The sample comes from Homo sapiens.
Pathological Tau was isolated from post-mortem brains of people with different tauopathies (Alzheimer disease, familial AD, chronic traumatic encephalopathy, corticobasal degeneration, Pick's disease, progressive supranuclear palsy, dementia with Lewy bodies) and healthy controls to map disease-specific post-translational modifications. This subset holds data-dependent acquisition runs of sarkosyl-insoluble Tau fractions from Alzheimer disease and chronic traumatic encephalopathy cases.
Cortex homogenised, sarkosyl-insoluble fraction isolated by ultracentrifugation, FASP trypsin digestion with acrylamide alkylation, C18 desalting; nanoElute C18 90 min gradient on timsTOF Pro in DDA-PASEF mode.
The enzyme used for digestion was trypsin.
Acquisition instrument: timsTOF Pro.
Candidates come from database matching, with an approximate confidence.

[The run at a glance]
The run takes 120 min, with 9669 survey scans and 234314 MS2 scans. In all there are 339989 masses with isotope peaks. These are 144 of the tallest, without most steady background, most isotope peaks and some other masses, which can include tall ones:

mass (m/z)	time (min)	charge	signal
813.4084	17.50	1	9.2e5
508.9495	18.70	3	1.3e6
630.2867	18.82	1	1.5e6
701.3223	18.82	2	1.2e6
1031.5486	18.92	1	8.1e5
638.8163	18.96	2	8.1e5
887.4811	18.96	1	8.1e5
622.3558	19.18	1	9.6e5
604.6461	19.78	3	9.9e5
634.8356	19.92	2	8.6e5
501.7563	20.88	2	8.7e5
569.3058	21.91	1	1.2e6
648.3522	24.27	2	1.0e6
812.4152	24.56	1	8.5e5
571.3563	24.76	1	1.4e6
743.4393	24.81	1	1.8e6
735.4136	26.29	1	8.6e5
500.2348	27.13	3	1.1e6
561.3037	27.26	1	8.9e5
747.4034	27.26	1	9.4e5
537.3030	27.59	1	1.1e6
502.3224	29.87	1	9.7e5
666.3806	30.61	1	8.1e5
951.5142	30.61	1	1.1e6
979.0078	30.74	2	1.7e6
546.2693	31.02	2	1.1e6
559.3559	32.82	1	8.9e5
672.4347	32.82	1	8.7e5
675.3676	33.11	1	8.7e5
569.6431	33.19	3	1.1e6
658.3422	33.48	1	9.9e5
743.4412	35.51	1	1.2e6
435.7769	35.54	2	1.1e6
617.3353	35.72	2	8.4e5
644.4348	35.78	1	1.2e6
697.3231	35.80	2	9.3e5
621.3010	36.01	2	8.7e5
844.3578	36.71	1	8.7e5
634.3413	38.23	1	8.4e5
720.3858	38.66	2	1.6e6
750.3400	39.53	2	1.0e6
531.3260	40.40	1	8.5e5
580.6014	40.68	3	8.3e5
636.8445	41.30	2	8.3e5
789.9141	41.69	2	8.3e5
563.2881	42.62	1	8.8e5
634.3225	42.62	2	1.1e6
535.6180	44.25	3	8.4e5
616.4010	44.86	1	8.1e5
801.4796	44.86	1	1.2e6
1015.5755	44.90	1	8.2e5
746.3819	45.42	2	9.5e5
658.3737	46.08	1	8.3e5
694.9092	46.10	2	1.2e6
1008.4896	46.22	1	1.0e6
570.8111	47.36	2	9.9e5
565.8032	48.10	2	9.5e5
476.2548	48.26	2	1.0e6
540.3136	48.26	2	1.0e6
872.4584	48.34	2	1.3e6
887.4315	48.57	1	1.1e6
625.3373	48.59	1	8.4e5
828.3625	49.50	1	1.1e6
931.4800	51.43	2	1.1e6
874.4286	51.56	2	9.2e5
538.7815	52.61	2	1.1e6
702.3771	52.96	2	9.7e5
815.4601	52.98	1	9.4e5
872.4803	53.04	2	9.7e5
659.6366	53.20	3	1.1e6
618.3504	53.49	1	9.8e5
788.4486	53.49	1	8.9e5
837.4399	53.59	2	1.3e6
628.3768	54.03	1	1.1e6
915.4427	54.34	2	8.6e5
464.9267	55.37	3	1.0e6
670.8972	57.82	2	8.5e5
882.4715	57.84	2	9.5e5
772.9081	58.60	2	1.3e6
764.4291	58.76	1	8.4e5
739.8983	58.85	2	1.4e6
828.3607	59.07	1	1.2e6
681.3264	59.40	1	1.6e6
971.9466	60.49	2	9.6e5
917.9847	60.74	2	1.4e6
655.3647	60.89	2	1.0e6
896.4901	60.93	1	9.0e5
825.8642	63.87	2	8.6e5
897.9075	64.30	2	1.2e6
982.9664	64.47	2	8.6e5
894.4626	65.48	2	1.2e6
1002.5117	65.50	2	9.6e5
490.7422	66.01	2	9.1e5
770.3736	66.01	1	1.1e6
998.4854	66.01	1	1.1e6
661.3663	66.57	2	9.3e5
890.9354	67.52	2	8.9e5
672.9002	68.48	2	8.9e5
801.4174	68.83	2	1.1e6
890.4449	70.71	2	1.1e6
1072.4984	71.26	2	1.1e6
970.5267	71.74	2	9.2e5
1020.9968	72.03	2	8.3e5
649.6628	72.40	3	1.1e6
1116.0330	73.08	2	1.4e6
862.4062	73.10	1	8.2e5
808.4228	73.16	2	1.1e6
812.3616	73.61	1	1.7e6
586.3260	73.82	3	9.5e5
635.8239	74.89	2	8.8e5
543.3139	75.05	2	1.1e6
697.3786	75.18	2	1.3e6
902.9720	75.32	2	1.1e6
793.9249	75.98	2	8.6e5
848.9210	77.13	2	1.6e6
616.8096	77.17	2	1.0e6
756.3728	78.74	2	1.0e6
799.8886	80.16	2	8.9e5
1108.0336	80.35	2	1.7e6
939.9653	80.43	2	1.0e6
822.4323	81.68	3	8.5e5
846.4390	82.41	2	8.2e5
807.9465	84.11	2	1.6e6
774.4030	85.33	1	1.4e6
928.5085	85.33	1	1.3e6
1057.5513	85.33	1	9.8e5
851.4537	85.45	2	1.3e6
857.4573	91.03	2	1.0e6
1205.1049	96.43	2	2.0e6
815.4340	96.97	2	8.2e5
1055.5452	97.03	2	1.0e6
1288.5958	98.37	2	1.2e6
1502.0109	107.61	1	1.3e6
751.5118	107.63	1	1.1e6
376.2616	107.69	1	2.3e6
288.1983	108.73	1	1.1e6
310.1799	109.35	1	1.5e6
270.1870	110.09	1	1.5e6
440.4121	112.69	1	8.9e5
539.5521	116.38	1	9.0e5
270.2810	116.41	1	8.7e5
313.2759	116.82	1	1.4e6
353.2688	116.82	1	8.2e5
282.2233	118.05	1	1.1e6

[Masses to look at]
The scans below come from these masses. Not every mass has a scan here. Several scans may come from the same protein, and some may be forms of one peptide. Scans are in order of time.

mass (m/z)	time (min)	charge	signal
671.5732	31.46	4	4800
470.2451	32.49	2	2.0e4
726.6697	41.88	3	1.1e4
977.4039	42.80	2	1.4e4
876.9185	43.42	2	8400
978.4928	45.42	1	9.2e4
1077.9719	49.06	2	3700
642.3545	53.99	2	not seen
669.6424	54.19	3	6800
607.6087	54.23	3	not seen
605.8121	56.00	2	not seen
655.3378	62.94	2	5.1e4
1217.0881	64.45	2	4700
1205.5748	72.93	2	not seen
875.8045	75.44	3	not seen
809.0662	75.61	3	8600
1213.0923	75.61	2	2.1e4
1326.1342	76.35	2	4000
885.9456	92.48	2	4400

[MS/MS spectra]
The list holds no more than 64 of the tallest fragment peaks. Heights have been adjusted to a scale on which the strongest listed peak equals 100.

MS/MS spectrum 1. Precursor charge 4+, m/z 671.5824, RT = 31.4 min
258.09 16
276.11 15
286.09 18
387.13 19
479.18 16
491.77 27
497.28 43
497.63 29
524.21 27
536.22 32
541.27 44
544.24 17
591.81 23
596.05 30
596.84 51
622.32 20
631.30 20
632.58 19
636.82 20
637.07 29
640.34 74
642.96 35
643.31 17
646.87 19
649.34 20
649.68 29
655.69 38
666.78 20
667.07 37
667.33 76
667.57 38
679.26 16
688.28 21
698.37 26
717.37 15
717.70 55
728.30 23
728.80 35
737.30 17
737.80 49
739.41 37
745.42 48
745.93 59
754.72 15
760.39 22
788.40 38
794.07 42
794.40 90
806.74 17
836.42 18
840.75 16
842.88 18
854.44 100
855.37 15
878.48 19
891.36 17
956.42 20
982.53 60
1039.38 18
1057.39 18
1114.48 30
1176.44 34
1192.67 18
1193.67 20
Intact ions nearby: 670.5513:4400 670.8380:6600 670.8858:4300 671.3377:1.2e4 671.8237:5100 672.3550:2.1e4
Peak annotations: 541.27 = y4 | 640.34 = y5 | 739.41 = y6 | 854.44 = y7 | 982.53 = y8 | 491.77 = y8++ | 1192.67 = y10 | 596.84 = y10++ | 745.42 = y13++ | 497.28 = y13+++ | 878.48 = y15++ | 698.37 = y18+++ | 717.37 = y19+++ | 760.39 = y20+++ | 794.07 = y21+++ | 1057.39 = b9 | 836.42 = y7-H2O | 286.09 = b2-H2O | 387.13 = b3-H2O | 1039.38 = b9-H2O | 1176.44 = b10-H2O | 745.93 = y13++ M+1 | 794.40 = y21+++ M+1 | 1193.67 = y10 M+1
Assignment: EC(pam)TEGEHAEHPTVPLKDVVEQHK
Assignment confidence: confident
From: Tripartite motif-containing protein 2 (TRIM2, Q9C040)

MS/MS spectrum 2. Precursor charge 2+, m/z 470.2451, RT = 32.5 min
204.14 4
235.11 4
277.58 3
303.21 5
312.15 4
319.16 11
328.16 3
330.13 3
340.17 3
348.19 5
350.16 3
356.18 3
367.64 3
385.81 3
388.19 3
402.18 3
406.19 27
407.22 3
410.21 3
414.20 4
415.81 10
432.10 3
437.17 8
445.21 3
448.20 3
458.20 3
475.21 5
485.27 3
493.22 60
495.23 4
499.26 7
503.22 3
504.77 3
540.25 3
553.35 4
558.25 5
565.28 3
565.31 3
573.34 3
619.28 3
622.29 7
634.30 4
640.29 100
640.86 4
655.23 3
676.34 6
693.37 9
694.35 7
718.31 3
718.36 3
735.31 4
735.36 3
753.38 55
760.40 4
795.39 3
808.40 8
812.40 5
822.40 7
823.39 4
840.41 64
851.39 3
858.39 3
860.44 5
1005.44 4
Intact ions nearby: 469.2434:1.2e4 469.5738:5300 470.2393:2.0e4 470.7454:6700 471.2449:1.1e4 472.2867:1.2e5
Peak annotations: 204.14 = y2 | 319.16 = y3 | 406.19 = y4 | 493.22 = y5 | 640.29 = y6 | 753.38 = y7 | 840.41 = y8 | 388.19 = y4-H2O | 475.21 = y5-H2O | 622.29 = y6-H2O | 822.40 = y8-H2O | 823.39 = y8-NH3 | 235.11 = internal FS | 348.19 = internal SIF | 437.17 = internal FSSD
Assignment: VSIFSSDGK
Assignment confidence: confident
From: Tripartite motif-containing protein 2 (TRIM2, Q9C040)

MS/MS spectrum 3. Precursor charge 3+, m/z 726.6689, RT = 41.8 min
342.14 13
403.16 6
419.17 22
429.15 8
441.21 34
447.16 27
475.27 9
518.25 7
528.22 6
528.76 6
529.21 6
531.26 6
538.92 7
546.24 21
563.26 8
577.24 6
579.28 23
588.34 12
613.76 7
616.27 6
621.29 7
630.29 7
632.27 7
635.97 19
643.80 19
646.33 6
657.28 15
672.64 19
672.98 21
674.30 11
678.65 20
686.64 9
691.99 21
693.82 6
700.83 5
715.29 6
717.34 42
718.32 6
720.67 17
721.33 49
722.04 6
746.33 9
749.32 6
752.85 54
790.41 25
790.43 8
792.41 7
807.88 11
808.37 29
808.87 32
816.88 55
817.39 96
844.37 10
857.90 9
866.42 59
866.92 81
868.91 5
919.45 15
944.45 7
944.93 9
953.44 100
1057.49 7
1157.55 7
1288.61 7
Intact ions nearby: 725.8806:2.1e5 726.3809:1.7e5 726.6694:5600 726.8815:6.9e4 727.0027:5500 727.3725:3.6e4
Peak annotations: 475.27 = y4 | 588.34 = y5 | 790.41 = y7 | 919.45 = y8 | 528.76 = y9++ | 1157.55 = y10 | 579.28 = y10++ | 643.80 = y11++ | 717.34 = y12++ | 752.85 = y13++ | 816.88 = y14++ | 866.42 = y15++ | 953.44 = y16++ | 678.65 = y17+++ | 447.16 = b4 | 546.24 = b5 | 674.30 = b6 | 807.88 = y14-H2O++ | 808.37 = y14-NH3++ | 857.90 = y15-NH3++ | 944.45 = y16-H2O++ | 944.93 = y16-NH3++ | 429.15 = b4-H2O | 528.22 = b5-H2O | 529.21 = b5-NH3 | 419.17 = a4 | 720.67 = precursor-H2O+++ | 808.87 = y14-NH3++ M+1 | 817.39 = y14++ M+1 | 866.92 = y15++ M+1
Assignment: SGQC(pam)VQAFETHESDINSVR
Assignment confidence: confident
From: Guanine nucleotide-binding protein subunit beta-5 (GNB5, O14775)

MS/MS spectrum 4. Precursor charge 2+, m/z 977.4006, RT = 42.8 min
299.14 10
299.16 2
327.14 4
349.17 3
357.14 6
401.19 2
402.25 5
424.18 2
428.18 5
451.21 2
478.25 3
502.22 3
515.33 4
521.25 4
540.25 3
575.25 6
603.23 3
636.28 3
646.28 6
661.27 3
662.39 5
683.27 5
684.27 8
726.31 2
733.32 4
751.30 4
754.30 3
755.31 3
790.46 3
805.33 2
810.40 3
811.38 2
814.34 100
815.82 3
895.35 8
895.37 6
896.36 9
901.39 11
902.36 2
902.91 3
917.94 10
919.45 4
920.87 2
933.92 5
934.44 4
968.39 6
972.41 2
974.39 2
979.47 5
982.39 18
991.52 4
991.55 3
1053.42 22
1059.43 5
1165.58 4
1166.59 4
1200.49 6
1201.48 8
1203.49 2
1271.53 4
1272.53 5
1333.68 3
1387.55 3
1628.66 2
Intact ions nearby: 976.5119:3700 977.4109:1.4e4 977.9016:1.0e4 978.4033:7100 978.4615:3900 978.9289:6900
Peak annotations: 349.17 = y2 | 521.25 = y4 | 636.28 = y5 | 751.30 = y6 | 895.35 = y8 | 982.39 = y9 | 1053.42 = y10 | 1200.49 = y11 | 1271.53 = y12 | 814.34 = y16++ | 327.14 = b2 | 424.18 = b3 | 683.27 = b6 | 754.30 = b7 | 901.39 = b8 | 972.41 = b9 | 1059.43 = b10 | 1203.49 = b12 | 805.33 = y16-H2O++ | 299.14 = a2 | 726.31 = a7 | 968.39 = precursor-H2O++ | 357.14 = internal PSGD | 428.18 = internal PSGDA | 575.25 = internal PSGDAF | 1201.48 = y11 M+1 | 1272.53 = y12 M+1
Assignment: YYPSGDAFASGSDDATC(pam)R
Assignment confidence: confident
From: Guanine nucleotide-binding protein subunit beta-5 (GNB5, O14775)

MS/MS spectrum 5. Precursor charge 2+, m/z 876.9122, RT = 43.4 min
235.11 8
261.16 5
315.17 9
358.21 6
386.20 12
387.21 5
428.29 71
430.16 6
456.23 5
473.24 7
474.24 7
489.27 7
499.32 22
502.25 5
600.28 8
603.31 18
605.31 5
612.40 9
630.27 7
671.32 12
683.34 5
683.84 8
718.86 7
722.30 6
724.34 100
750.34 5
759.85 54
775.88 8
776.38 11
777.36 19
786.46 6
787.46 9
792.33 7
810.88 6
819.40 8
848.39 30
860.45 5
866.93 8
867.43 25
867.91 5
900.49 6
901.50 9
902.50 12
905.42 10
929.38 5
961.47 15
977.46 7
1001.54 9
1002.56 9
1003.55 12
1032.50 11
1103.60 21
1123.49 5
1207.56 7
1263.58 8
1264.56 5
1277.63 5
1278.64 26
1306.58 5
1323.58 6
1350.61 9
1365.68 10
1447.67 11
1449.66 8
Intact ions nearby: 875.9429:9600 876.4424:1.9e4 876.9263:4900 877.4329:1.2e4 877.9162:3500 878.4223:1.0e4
Peak annotations: 261.16 = y2 | 489.27 = y4 | 603.31 = y6 | 777.36 = y7 | 848.39 = y8 | 961.47 = y9 | 1032.50 = y10 | 1263.58 = y12 | 1350.61 = y13 | 1447.67 = y14 | 724.34 = y14++ | 759.85 = y15++ | 235.11 = b2 | 792.33 = b8 | 905.42 = b9 | 867.91 = precursor-H2O++ | 600.28 = internal PSGC(pam)AI
Assignment: AYAPSGC(pam)AIAC(pam)GGLDNK
Assignment confidence: confident
From: Guanine nucleotide-binding protein subunit beta-5 (GNB5, O14775)

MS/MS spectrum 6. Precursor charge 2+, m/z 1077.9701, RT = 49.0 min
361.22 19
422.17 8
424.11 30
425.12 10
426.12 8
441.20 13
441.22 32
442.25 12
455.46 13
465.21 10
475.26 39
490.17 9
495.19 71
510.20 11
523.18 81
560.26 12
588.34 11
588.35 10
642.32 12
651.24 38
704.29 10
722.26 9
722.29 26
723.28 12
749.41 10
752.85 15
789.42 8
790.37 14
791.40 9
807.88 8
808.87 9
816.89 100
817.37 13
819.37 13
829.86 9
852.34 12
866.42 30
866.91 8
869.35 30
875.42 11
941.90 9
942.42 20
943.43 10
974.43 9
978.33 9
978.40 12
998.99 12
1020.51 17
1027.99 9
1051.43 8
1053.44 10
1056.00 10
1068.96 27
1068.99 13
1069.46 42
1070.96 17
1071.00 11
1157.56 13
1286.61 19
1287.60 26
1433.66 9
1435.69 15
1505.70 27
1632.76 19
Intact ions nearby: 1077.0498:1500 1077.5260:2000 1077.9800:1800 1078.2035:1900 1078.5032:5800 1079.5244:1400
Compared with scan 3, the neutral mass is about 23.06 Da lighter. Shared peaks include scan 3's y4, y5, y10, y13++, y14++ and y15++. Shifted by that mass, divided by the ion's charge: that scan's b4 to 424.11, b5 to 523.18, b6 to 651.24, y16++ to 941.90.
Peak annotations: 361.22 = y3 | 475.26 = y4 | 588.35 = y5 | 1157.56 = y10 | 1286.61 = y11 | 1433.66 = y12 | 752.85 = y13++ | 1632.76 = y14 | 816.89 = y14++ | 866.42 = y15++ | 941.90 = y16++ | 424.11 = b4 | 523.18 = b5 | 651.24 = b6 | 722.29 = b7 | 869.35 = b8 | 807.88 = y14-H2O++ | 495.19 = a5 | 1068.96 = precursor-H2O++ | 1069.46 = precursor-NH3++
Assignment: SGQC(triox)VQAFETHESDINSVR
Assignment confidence: fairly confident
From: Guanine nucleotide-binding protein subunit beta-5 (GNB5, O14775)

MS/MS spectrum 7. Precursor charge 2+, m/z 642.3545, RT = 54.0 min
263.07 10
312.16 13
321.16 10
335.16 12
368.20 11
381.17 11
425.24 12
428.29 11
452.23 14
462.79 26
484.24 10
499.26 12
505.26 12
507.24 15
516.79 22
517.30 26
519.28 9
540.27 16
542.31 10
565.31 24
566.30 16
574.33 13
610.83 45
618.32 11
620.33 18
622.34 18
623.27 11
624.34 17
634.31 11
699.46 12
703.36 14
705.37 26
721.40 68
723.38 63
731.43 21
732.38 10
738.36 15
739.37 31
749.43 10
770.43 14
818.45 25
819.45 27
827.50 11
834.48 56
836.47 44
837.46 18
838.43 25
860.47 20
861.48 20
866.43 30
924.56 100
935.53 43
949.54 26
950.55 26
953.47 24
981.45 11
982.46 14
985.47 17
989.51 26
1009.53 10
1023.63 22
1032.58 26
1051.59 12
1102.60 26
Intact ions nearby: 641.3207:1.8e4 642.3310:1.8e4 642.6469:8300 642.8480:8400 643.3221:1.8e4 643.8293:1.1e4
Peak annotations: 335.16 = y3 | 565.31 = b5 | 622.34 = b6 | 723.38 = b7 | 836.47 = b8 | 705.37 = b7-H2O | 1032.58 = b10-H2O | 516.79 = b10-H2O++ | 517.30 = b10-NH3++
Assignment: SIHNLGTILTTN
Assignment confidence: fairly confident
From: Tripartite motif-containing protein 2 (TRIM2, Q9C040)

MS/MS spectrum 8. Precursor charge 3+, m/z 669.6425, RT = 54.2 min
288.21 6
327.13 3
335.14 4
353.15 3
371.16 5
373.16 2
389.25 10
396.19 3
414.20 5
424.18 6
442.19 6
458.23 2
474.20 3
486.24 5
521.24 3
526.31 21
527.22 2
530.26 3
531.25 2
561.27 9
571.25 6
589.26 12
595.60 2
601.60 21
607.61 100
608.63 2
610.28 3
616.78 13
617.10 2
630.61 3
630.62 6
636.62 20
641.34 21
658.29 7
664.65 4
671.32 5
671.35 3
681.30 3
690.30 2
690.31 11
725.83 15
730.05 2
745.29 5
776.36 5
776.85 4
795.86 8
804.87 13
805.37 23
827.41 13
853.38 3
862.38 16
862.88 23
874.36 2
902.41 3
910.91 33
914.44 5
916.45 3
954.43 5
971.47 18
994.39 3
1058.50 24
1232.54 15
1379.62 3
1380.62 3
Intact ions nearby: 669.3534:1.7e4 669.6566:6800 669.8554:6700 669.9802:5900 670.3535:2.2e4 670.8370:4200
Peak annotations: 288.21 = y2 | 389.25 = y3 | 526.31 = y4 | 641.34 = y5 | 827.41 = y6 | 414.20 = y6++ | 914.44 = y7 | 971.47 = y8 | 486.24 = y8++ | 1058.50 = y9 | 1232.54 = y10 | 616.78 = y10++ | 1379.62 = y11 | 690.31 = y11++ | 725.83 = y12++ | 776.36 = y13++ | 804.87 = y14++ | 862.38 = y15++ | 910.91 = y16++ | 607.61 = y16+++ | 954.43 = y17++ | 636.62 = y17+++ | 521.24 = y9-NH3++ | 681.30 = y11-H2O++ | 795.86 = y14-H2O++ | 853.38 = y15-H2O++ | 902.41 = y16-NH3++ | 610.28 = b7-H2O | 371.16 = internal PDGT | 442.19 = internal PDGTA | 805.37 = y14++ M+1 | 862.88 = y15++ M+1 | 1380.62 = y11 M+1
Assignment: VSPDGTAFC(pam)SGSWDHTLR
Assignment confidence: confident
From: Guanine nucleotide-binding protein subunit beta-5 (GNB5, O14775)

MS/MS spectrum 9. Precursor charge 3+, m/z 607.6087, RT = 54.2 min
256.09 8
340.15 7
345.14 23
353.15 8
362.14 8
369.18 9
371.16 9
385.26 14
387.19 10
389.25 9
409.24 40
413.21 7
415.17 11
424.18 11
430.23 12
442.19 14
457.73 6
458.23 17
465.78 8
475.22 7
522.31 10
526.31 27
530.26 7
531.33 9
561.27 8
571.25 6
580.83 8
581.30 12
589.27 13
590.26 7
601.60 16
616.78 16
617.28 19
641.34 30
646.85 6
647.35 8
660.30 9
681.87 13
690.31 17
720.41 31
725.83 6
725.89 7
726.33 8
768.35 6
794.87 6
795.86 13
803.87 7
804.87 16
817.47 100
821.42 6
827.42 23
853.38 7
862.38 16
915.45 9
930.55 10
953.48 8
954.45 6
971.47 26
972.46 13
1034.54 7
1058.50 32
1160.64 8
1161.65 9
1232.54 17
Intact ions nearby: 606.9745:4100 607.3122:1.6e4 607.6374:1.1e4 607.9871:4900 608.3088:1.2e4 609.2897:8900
Against scan 8, this peptide measures about 186.10 Da lighter. Shared peaks include scan 8's y8, y9, y10, y10++, y11++, y12++, y14++ and y15++.
Peak annotations: 389.25 = y3 | 526.31 = y4 | 641.34 = y5 | 827.42 = y6 | 457.73 = y7++ | 971.47 = y8 | 1058.50 = y9 | 1232.54 = y10 | 616.78 = y10++ | 690.31 = y11++ | 725.83 = y12++ | 804.87 = y14++ | 862.38 = y15++ | 371.16 = b4 | 442.19 = b5 | 589.27 = b6 | 954.45 = y8-NH3 | 795.86 = y14-H2O++ | 853.38 = y15-H2O++ | 353.15 = b4-H2O | 424.18 = b5-H2O | 571.25 = b6-H2O | 561.27 = a6 | 601.60 = precursor-H2O+++ | 617.28 = y10++ M+1 | 726.33 = y12++ M+1
Assignment: PDGTAFC(pam)SGSWDHTLR
Assignment confidence: confident
From: Guanine nucleotide-binding protein subunit beta-5 (GNB5, O14775)

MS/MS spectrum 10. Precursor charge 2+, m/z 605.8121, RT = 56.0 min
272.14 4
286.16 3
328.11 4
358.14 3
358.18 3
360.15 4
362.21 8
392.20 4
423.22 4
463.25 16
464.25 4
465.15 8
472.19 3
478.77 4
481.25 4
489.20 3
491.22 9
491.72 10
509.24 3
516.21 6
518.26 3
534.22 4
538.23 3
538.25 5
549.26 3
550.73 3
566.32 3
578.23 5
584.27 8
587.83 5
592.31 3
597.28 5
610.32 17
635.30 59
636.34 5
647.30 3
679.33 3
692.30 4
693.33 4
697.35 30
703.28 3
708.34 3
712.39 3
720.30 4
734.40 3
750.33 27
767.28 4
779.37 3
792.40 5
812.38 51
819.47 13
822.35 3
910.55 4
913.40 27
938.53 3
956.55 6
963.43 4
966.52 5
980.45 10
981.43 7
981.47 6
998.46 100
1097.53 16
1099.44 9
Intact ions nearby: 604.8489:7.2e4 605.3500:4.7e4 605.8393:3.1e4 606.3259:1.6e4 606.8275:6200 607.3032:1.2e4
Peak annotations: 362.21 = y3 | 463.25 = y4 | 610.32 = y5 | 697.35 = y6 | 812.38 = y7 | 998.46 = y8 | 1097.53 = y9 | 549.26 = y9++ | 592.31 = y5-H2O | 679.33 = y6-H2O | 980.45 = y8-H2O | 981.43 = y8-NH3 | 491.22 = y8-NH3++ | 286.16 = internal VW | 491.72 = y8-NH3++ M+1
Assignment: IVWDSFTTNK
Assignment confidence: confident
From: Guanine nucleotide-binding protein subunit beta-5 (GNB5, O14775)

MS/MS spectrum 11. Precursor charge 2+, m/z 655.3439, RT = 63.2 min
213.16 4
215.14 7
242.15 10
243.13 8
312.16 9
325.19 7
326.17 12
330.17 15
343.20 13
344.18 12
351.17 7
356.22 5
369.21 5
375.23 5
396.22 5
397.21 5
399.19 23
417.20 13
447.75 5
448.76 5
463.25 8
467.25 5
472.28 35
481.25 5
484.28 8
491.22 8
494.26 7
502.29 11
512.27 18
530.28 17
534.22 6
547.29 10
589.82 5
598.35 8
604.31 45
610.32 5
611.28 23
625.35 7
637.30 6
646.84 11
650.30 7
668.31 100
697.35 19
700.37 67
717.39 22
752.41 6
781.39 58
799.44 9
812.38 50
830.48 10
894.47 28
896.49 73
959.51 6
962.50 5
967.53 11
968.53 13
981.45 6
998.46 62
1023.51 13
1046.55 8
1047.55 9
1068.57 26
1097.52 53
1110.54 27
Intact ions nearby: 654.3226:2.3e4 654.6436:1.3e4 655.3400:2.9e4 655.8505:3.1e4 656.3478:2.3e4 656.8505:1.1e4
Relative to scan 10, this peptide measures about 99.06 Da heavier. The peaks in common include that scan's y4, y5, y6, y7, y8 and y9.
Peak annotations: 463.25 = y4 | 610.32 = y5 | 697.35 = y6 | 812.38 = y7 | 998.46 = y8 | 1097.52 = y9 | 213.16 = b2 | 700.37 = b6 | 491.22 = y8-NH3++
Assignment: VIVWDSFTTNK
Assignment confidence: confident
From: Guanine nucleotide-binding protein subunit beta-5 (GNB5, O14775)
Likely co-fragmented peptide: LQTAPVPMPDLK (2+), giving 242.15 = b2 | 343.20 = b3 | 472.28 = y4 | 799.44 = y7 | 896.49 = y8 | 967.53 = y9 | 1068.57 = y10

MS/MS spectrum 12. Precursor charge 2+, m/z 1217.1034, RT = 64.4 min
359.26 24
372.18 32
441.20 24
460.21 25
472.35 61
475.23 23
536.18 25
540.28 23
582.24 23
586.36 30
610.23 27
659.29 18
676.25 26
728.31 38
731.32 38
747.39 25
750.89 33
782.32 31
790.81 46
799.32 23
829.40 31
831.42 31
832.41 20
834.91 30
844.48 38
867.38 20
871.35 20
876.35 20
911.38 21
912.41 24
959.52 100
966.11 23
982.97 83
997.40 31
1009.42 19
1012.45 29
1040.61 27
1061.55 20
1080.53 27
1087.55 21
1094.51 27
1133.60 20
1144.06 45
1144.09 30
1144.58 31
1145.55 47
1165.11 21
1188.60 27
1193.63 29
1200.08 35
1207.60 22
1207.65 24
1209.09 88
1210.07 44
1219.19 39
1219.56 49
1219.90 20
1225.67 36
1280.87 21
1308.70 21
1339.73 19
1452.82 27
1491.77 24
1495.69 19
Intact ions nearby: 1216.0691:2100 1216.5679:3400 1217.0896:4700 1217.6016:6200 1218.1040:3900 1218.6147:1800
Peak annotations: 359.26 = y3 | 472.35 = y4 | 1225.67 = y11 | 1339.73 = y12 | 1452.82 = y13 | 610.23 = b5 | 782.32 = b7 | 1094.51 = b10 | 867.38 = b16++ | 1144.06 = b21++ | 1207.65 = y11-H2O
Assignment: SC(pam)SNFTAQALNHGTETEVLLVK
Assignment confidence: fairly confident
From: Tripartite motif-containing protein 2 (TRIM2, Q9C040)

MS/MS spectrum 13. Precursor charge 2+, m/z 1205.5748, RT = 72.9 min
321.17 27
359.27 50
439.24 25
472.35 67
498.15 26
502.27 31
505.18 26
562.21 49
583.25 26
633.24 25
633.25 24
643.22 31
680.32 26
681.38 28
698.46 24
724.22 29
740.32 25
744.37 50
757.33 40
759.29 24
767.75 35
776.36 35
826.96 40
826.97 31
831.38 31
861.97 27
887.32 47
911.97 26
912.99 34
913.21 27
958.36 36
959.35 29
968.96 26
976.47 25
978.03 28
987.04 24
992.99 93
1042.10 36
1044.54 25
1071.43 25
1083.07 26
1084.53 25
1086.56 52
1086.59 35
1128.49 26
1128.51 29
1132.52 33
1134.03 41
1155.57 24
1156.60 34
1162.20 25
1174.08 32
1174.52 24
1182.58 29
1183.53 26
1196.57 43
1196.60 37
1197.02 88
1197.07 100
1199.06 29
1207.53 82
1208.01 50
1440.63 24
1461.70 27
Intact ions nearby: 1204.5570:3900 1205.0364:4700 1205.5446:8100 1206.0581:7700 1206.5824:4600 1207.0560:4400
Peak annotations: 359.27 = y3 | 472.35 = y4 | 861.97 = y16++ | 1086.56 = y20++ | 887.32 = b8 | 958.36 = b9 | 1071.43 = b10 | 1132.52 = b21++ | 1196.57 = precursor-H2O++ | 1197.07 = precursor-NH3++
Assignment: SC(triox)SNFTAQALNHGTETEVLLVK
Assignment confidence: tentative
From: Tripartite motif-containing protein 2 (TRIM2, Q9C040), if the peptide is right

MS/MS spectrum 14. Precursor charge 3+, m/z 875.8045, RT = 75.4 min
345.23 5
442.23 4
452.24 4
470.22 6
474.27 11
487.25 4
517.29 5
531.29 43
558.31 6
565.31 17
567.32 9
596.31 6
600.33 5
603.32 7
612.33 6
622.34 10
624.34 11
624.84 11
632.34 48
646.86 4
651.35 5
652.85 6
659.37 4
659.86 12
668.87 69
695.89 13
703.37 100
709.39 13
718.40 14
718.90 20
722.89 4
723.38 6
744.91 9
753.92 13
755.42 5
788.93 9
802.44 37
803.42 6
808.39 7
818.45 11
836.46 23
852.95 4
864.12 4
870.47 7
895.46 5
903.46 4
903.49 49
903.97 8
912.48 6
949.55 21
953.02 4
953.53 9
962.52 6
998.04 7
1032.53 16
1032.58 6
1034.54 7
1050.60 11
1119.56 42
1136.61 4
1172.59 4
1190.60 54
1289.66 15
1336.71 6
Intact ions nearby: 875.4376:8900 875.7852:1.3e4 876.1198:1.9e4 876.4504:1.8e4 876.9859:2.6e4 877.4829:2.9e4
Compared with scan 7, this peptide measures about 1341.70 Da heavier. Recurring here: scan 7's b5, b6, b7 and b8.
Peak annotations: 345.23 = y3 | 474.27 = y4 | 531.29 = y5 | 632.34 = y6 | 703.37 = y7 | 802.44 = y8 | 903.49 = y9 | 1032.53 = y10 | 1119.56 = y11 | 1190.60 = y12 | 1289.66 = y13 | 895.46 = y18++ | 565.31 = b5 | 622.34 = b6 | 723.38 = b7 | 836.46 = b8 | 949.55 = b9 | 1050.60 = b10 | 1336.71 = b13 | 668.87 = b13++ | 718.40 = b14++ | 753.92 = b15++ | 912.48 = b18++ | 1172.59 = y12-H2O | 818.45 = b8-H2O | 1032.58 = b10-H2O | 517.29 = b10-NH3++ | 567.32 = b11-H2O++ | 624.34 = b12-H2O++ | 624.84 = b12-NH3++ | 659.86 = b13-H2O++ | 709.39 = b14-H2O++ | 744.91 = b15-H2O++ | 788.93 = b16-NH3++ | 852.95 = b17-H2O++ | 903.46 = b18-H2O++ | 903.97 = b18-NH3++ | 953.02 = b19-H2O++ | 718.90 = b14++ M+1
Assignment: SIHNLGTILTTNAVASETVATGEGLR
Assignment confidence: confident
From: Tripartite motif-containing protein 2 (TRIM2, Q9C040)

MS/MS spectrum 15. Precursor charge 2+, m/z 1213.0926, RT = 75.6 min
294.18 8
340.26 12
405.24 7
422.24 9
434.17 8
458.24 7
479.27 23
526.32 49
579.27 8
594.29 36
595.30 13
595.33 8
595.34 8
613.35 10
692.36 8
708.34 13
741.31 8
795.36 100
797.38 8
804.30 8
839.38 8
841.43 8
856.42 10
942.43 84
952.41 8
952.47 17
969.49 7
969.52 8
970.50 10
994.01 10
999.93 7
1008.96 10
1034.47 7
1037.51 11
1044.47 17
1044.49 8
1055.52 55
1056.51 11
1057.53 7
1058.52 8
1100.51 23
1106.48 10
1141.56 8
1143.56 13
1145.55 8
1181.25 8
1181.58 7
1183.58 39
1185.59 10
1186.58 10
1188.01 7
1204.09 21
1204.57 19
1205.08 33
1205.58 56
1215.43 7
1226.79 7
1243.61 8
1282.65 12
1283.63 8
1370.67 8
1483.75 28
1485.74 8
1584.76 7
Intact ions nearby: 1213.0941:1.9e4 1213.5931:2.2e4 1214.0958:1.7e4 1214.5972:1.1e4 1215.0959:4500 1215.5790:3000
Peak annotations: 294.18 = y2 | 422.24 = y3 | 479.27 = y4 | 594.29 = y5 | 708.34 = y6 | 795.36 = y7 | 942.43 = y8 | 1055.52 = y9 | 1183.58 = y10 | 1282.65 = y11 | 1584.76 = y13 | 340.26 = b3 | 526.32 = b5 | 613.35 = b6 | 841.43 = b8 | 969.49 = b9 | 1143.56 = b10 | 1370.67 = b12 | 1483.75 = b13 | 1037.51 = y9-H2O | 1034.47 = y18-H2O++ | 595.34 = b6-H2O | 952.47 = b9-NH3 | 1204.09 = precursor-H2O++ | 1204.57 = precursor-NH3++
Assignment: ILIADSNNQC(pam)VQIFSNDGQFK
Assignment confidence: confident
From: Tripartite motif-containing protein 2 (TRIM2, Q9C040)

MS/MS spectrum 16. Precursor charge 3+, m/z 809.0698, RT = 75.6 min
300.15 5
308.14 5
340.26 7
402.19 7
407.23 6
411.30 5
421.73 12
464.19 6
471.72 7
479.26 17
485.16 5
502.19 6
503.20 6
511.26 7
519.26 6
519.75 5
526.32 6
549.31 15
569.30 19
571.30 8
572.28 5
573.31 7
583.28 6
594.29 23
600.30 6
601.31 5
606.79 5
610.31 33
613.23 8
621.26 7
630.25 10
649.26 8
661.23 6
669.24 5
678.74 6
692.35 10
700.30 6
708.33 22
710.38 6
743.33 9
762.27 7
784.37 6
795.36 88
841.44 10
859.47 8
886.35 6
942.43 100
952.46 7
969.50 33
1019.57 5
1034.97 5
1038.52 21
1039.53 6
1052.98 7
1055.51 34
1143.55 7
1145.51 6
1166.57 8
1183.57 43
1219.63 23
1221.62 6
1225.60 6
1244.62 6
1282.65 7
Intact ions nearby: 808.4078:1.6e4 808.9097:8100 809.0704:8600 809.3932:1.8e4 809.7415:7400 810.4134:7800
Same neutral mass as scan 15, at another charge and at about the same time. The peaks in common include scan 15's y4, y5, y6, y7, y8, y9, y10 and y11.
Peak annotations: 479.26 = y4 | 594.29 = y5 | 708.33 = y6 | 795.36 = y7 | 942.43 = y8 | 471.72 = y8++ | 1055.51 = y9 | 1183.57 = y10 | 1282.65 = y11 | 340.26 = b3 | 411.30 = b4 | 526.32 = b5 | 841.44 = b8 | 969.50 = b9 | 1143.55 = b10 | 519.26 = y9-H2O++ | 519.75 = y9-NH3++ | 583.28 = y10-H2O++ | 784.37 = y13-NH3++ | 1034.97 = y18-NH3++ | 710.38 = b7-NH3 | 952.46 = b9-NH3 | 1225.60 = b11-NH3 | 300.15 = internal IAD
Assignment: ILIADSNNQC(pam)VQIFSNDGQFK
Assignment confidence: confident
From: Tripartite motif-containing protein 2 (TRIM2, Q9C040)

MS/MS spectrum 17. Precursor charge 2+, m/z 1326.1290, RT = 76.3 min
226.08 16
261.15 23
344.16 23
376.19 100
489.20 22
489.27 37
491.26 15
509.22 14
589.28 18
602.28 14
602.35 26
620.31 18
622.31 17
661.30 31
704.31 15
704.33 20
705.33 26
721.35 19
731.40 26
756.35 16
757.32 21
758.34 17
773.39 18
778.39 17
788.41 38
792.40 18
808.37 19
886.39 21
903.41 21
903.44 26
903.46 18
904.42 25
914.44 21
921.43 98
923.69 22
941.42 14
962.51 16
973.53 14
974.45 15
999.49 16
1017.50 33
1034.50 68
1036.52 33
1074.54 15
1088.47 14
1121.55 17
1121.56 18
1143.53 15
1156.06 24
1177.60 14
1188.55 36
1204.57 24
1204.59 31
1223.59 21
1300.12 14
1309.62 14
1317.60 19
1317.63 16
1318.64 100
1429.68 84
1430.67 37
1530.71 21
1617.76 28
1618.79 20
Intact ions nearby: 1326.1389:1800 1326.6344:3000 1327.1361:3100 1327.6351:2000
Peak annotations: 261.15 = y2 | 376.19 = y3 | 489.27 = y4 | 602.35 = y5 | 731.40 = y6 | 788.41 = y7 | 903.44 = y8 | 1429.68 = y14 | 1530.71 = y15 | 1617.76 = y16 | 344.16 = b4 | 620.31 = b6 | 721.35 = b7 | 792.40 = b8 | 921.43 = b9 | 1034.50 = b10 | 1121.55 = b11 | 1143.53 = y11-NH3 | 489.20 = b5-H2O | 602.28 = b6-H2O | 704.33 = b7-NH3 | 903.41 = b9-H2O | 904.42 = b9-NH3 | 1017.50 = b10-NH3 | 1204.59 = b12-H2O | 1317.63 = precursor-NH3++
Assignment: TGNAYLTAELSTPDGSVADGEILDNK
Assignment confidence: confident
From: Tripartite motif-containing protein 2 (TRIM2, Q9C040)

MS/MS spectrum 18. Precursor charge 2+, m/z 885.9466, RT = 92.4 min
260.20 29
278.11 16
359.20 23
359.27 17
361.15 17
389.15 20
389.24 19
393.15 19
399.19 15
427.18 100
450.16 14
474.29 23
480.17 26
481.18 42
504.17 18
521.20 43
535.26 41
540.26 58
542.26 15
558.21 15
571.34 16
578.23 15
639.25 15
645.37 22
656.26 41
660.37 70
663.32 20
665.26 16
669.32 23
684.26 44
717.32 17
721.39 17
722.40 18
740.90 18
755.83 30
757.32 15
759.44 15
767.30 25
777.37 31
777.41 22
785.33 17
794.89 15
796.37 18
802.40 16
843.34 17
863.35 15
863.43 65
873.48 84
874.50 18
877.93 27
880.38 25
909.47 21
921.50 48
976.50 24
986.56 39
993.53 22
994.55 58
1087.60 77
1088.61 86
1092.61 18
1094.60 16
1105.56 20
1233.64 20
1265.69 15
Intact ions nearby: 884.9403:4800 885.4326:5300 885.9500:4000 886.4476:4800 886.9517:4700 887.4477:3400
Peak annotations: 260.20 = y2 | 359.27 = y3 | 474.29 = y4 | 660.37 = y5 | 759.44 = y6 | 873.48 = y7 | 986.56 = y8 | 1087.60 = y9 | 521.20 = b5 | 684.26 = b6 | 1233.64 = y10-NH3 | 389.15 = b4-NH3 | 504.17 = b5-NH3 | 767.30 = b7-H2O | 880.38 = b8-H2O | 656.26 = a6 | 450.16 = internal GYND | 1088.61 = y9 M+1
Assignment: AGYNDYTINVWDVLK
Assignment confidence: confident
From: Guanine nucleotide-binding protein subunit beta-5 (GNB5, O14775)

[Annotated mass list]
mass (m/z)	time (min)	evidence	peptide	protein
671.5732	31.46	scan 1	EC(pam)TEGEHAEHPTVPLKDVVEQHK	TRIM2
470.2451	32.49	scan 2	VSIFSSDGK	TRIM2
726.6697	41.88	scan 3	SGQC(pam)VQAFETHESDINSVR	GNB5
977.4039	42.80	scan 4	YYPSGDAFASGSDDATC(pam)R	GNB5
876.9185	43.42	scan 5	AYAPSGC(pam)AIAC(pam)GGLDNK	GNB5
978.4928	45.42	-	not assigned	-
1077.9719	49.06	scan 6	SGQC(triox)VQAFETHESDINSVR	GNB5
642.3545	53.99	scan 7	SIHNLGTILTTN	TRIM2
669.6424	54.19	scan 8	VSPDGTAFC(pam)SGSWDHTLR	GNB5
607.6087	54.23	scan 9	PDGTAFC(pam)SGSWDHTLR	GNB5
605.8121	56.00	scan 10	IVWDSFTTNK	GNB5
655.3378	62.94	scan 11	VIVWDSFTTNK	GNB5
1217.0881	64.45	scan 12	SC(pam)SNFTAQALNHGTETEVLLVK	TRIM2
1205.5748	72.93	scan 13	SC(triox)SNFTAQALNHGTETEVLLVK (only a guess)	TRIM2, if the peptide is right
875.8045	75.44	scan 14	SIHNLGTILTTNAVASETVATGEGLR	TRIM2
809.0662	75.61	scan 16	ILIADSNNQC(pam)VQIFSNDGQFK	TRIM2
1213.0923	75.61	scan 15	ILIADSNNQC(pam)VQIFSNDGQFK	TRIM2
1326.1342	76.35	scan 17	TGNAYLTAELSTPDGSVADGEILDNK	TRIM2
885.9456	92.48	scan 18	AGYNDYTINVWDVLK	GNB5

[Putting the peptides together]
- Scans 1, 2, 7, 12, 14, 15, 16 and 17: 7 peptides of Tripartite motif-containing protein 2 (TRIM2, Q9C040). These scans cover residues 140-162, 253-274, 311-336, 360-385, 500-520 and 557-565 of its 744 residues. Scan 13 may belong here too.
- Scans 3, 4, 5, 6, 8, 9, 10, 11 and 18: 8 peptides of Guanine nucleotide-binding protein subunit beta-5 (GNB5, O14775). These scans cover residues 129-139, 154-170, 270-306, 342-356 and 375-392 of its 395 residues.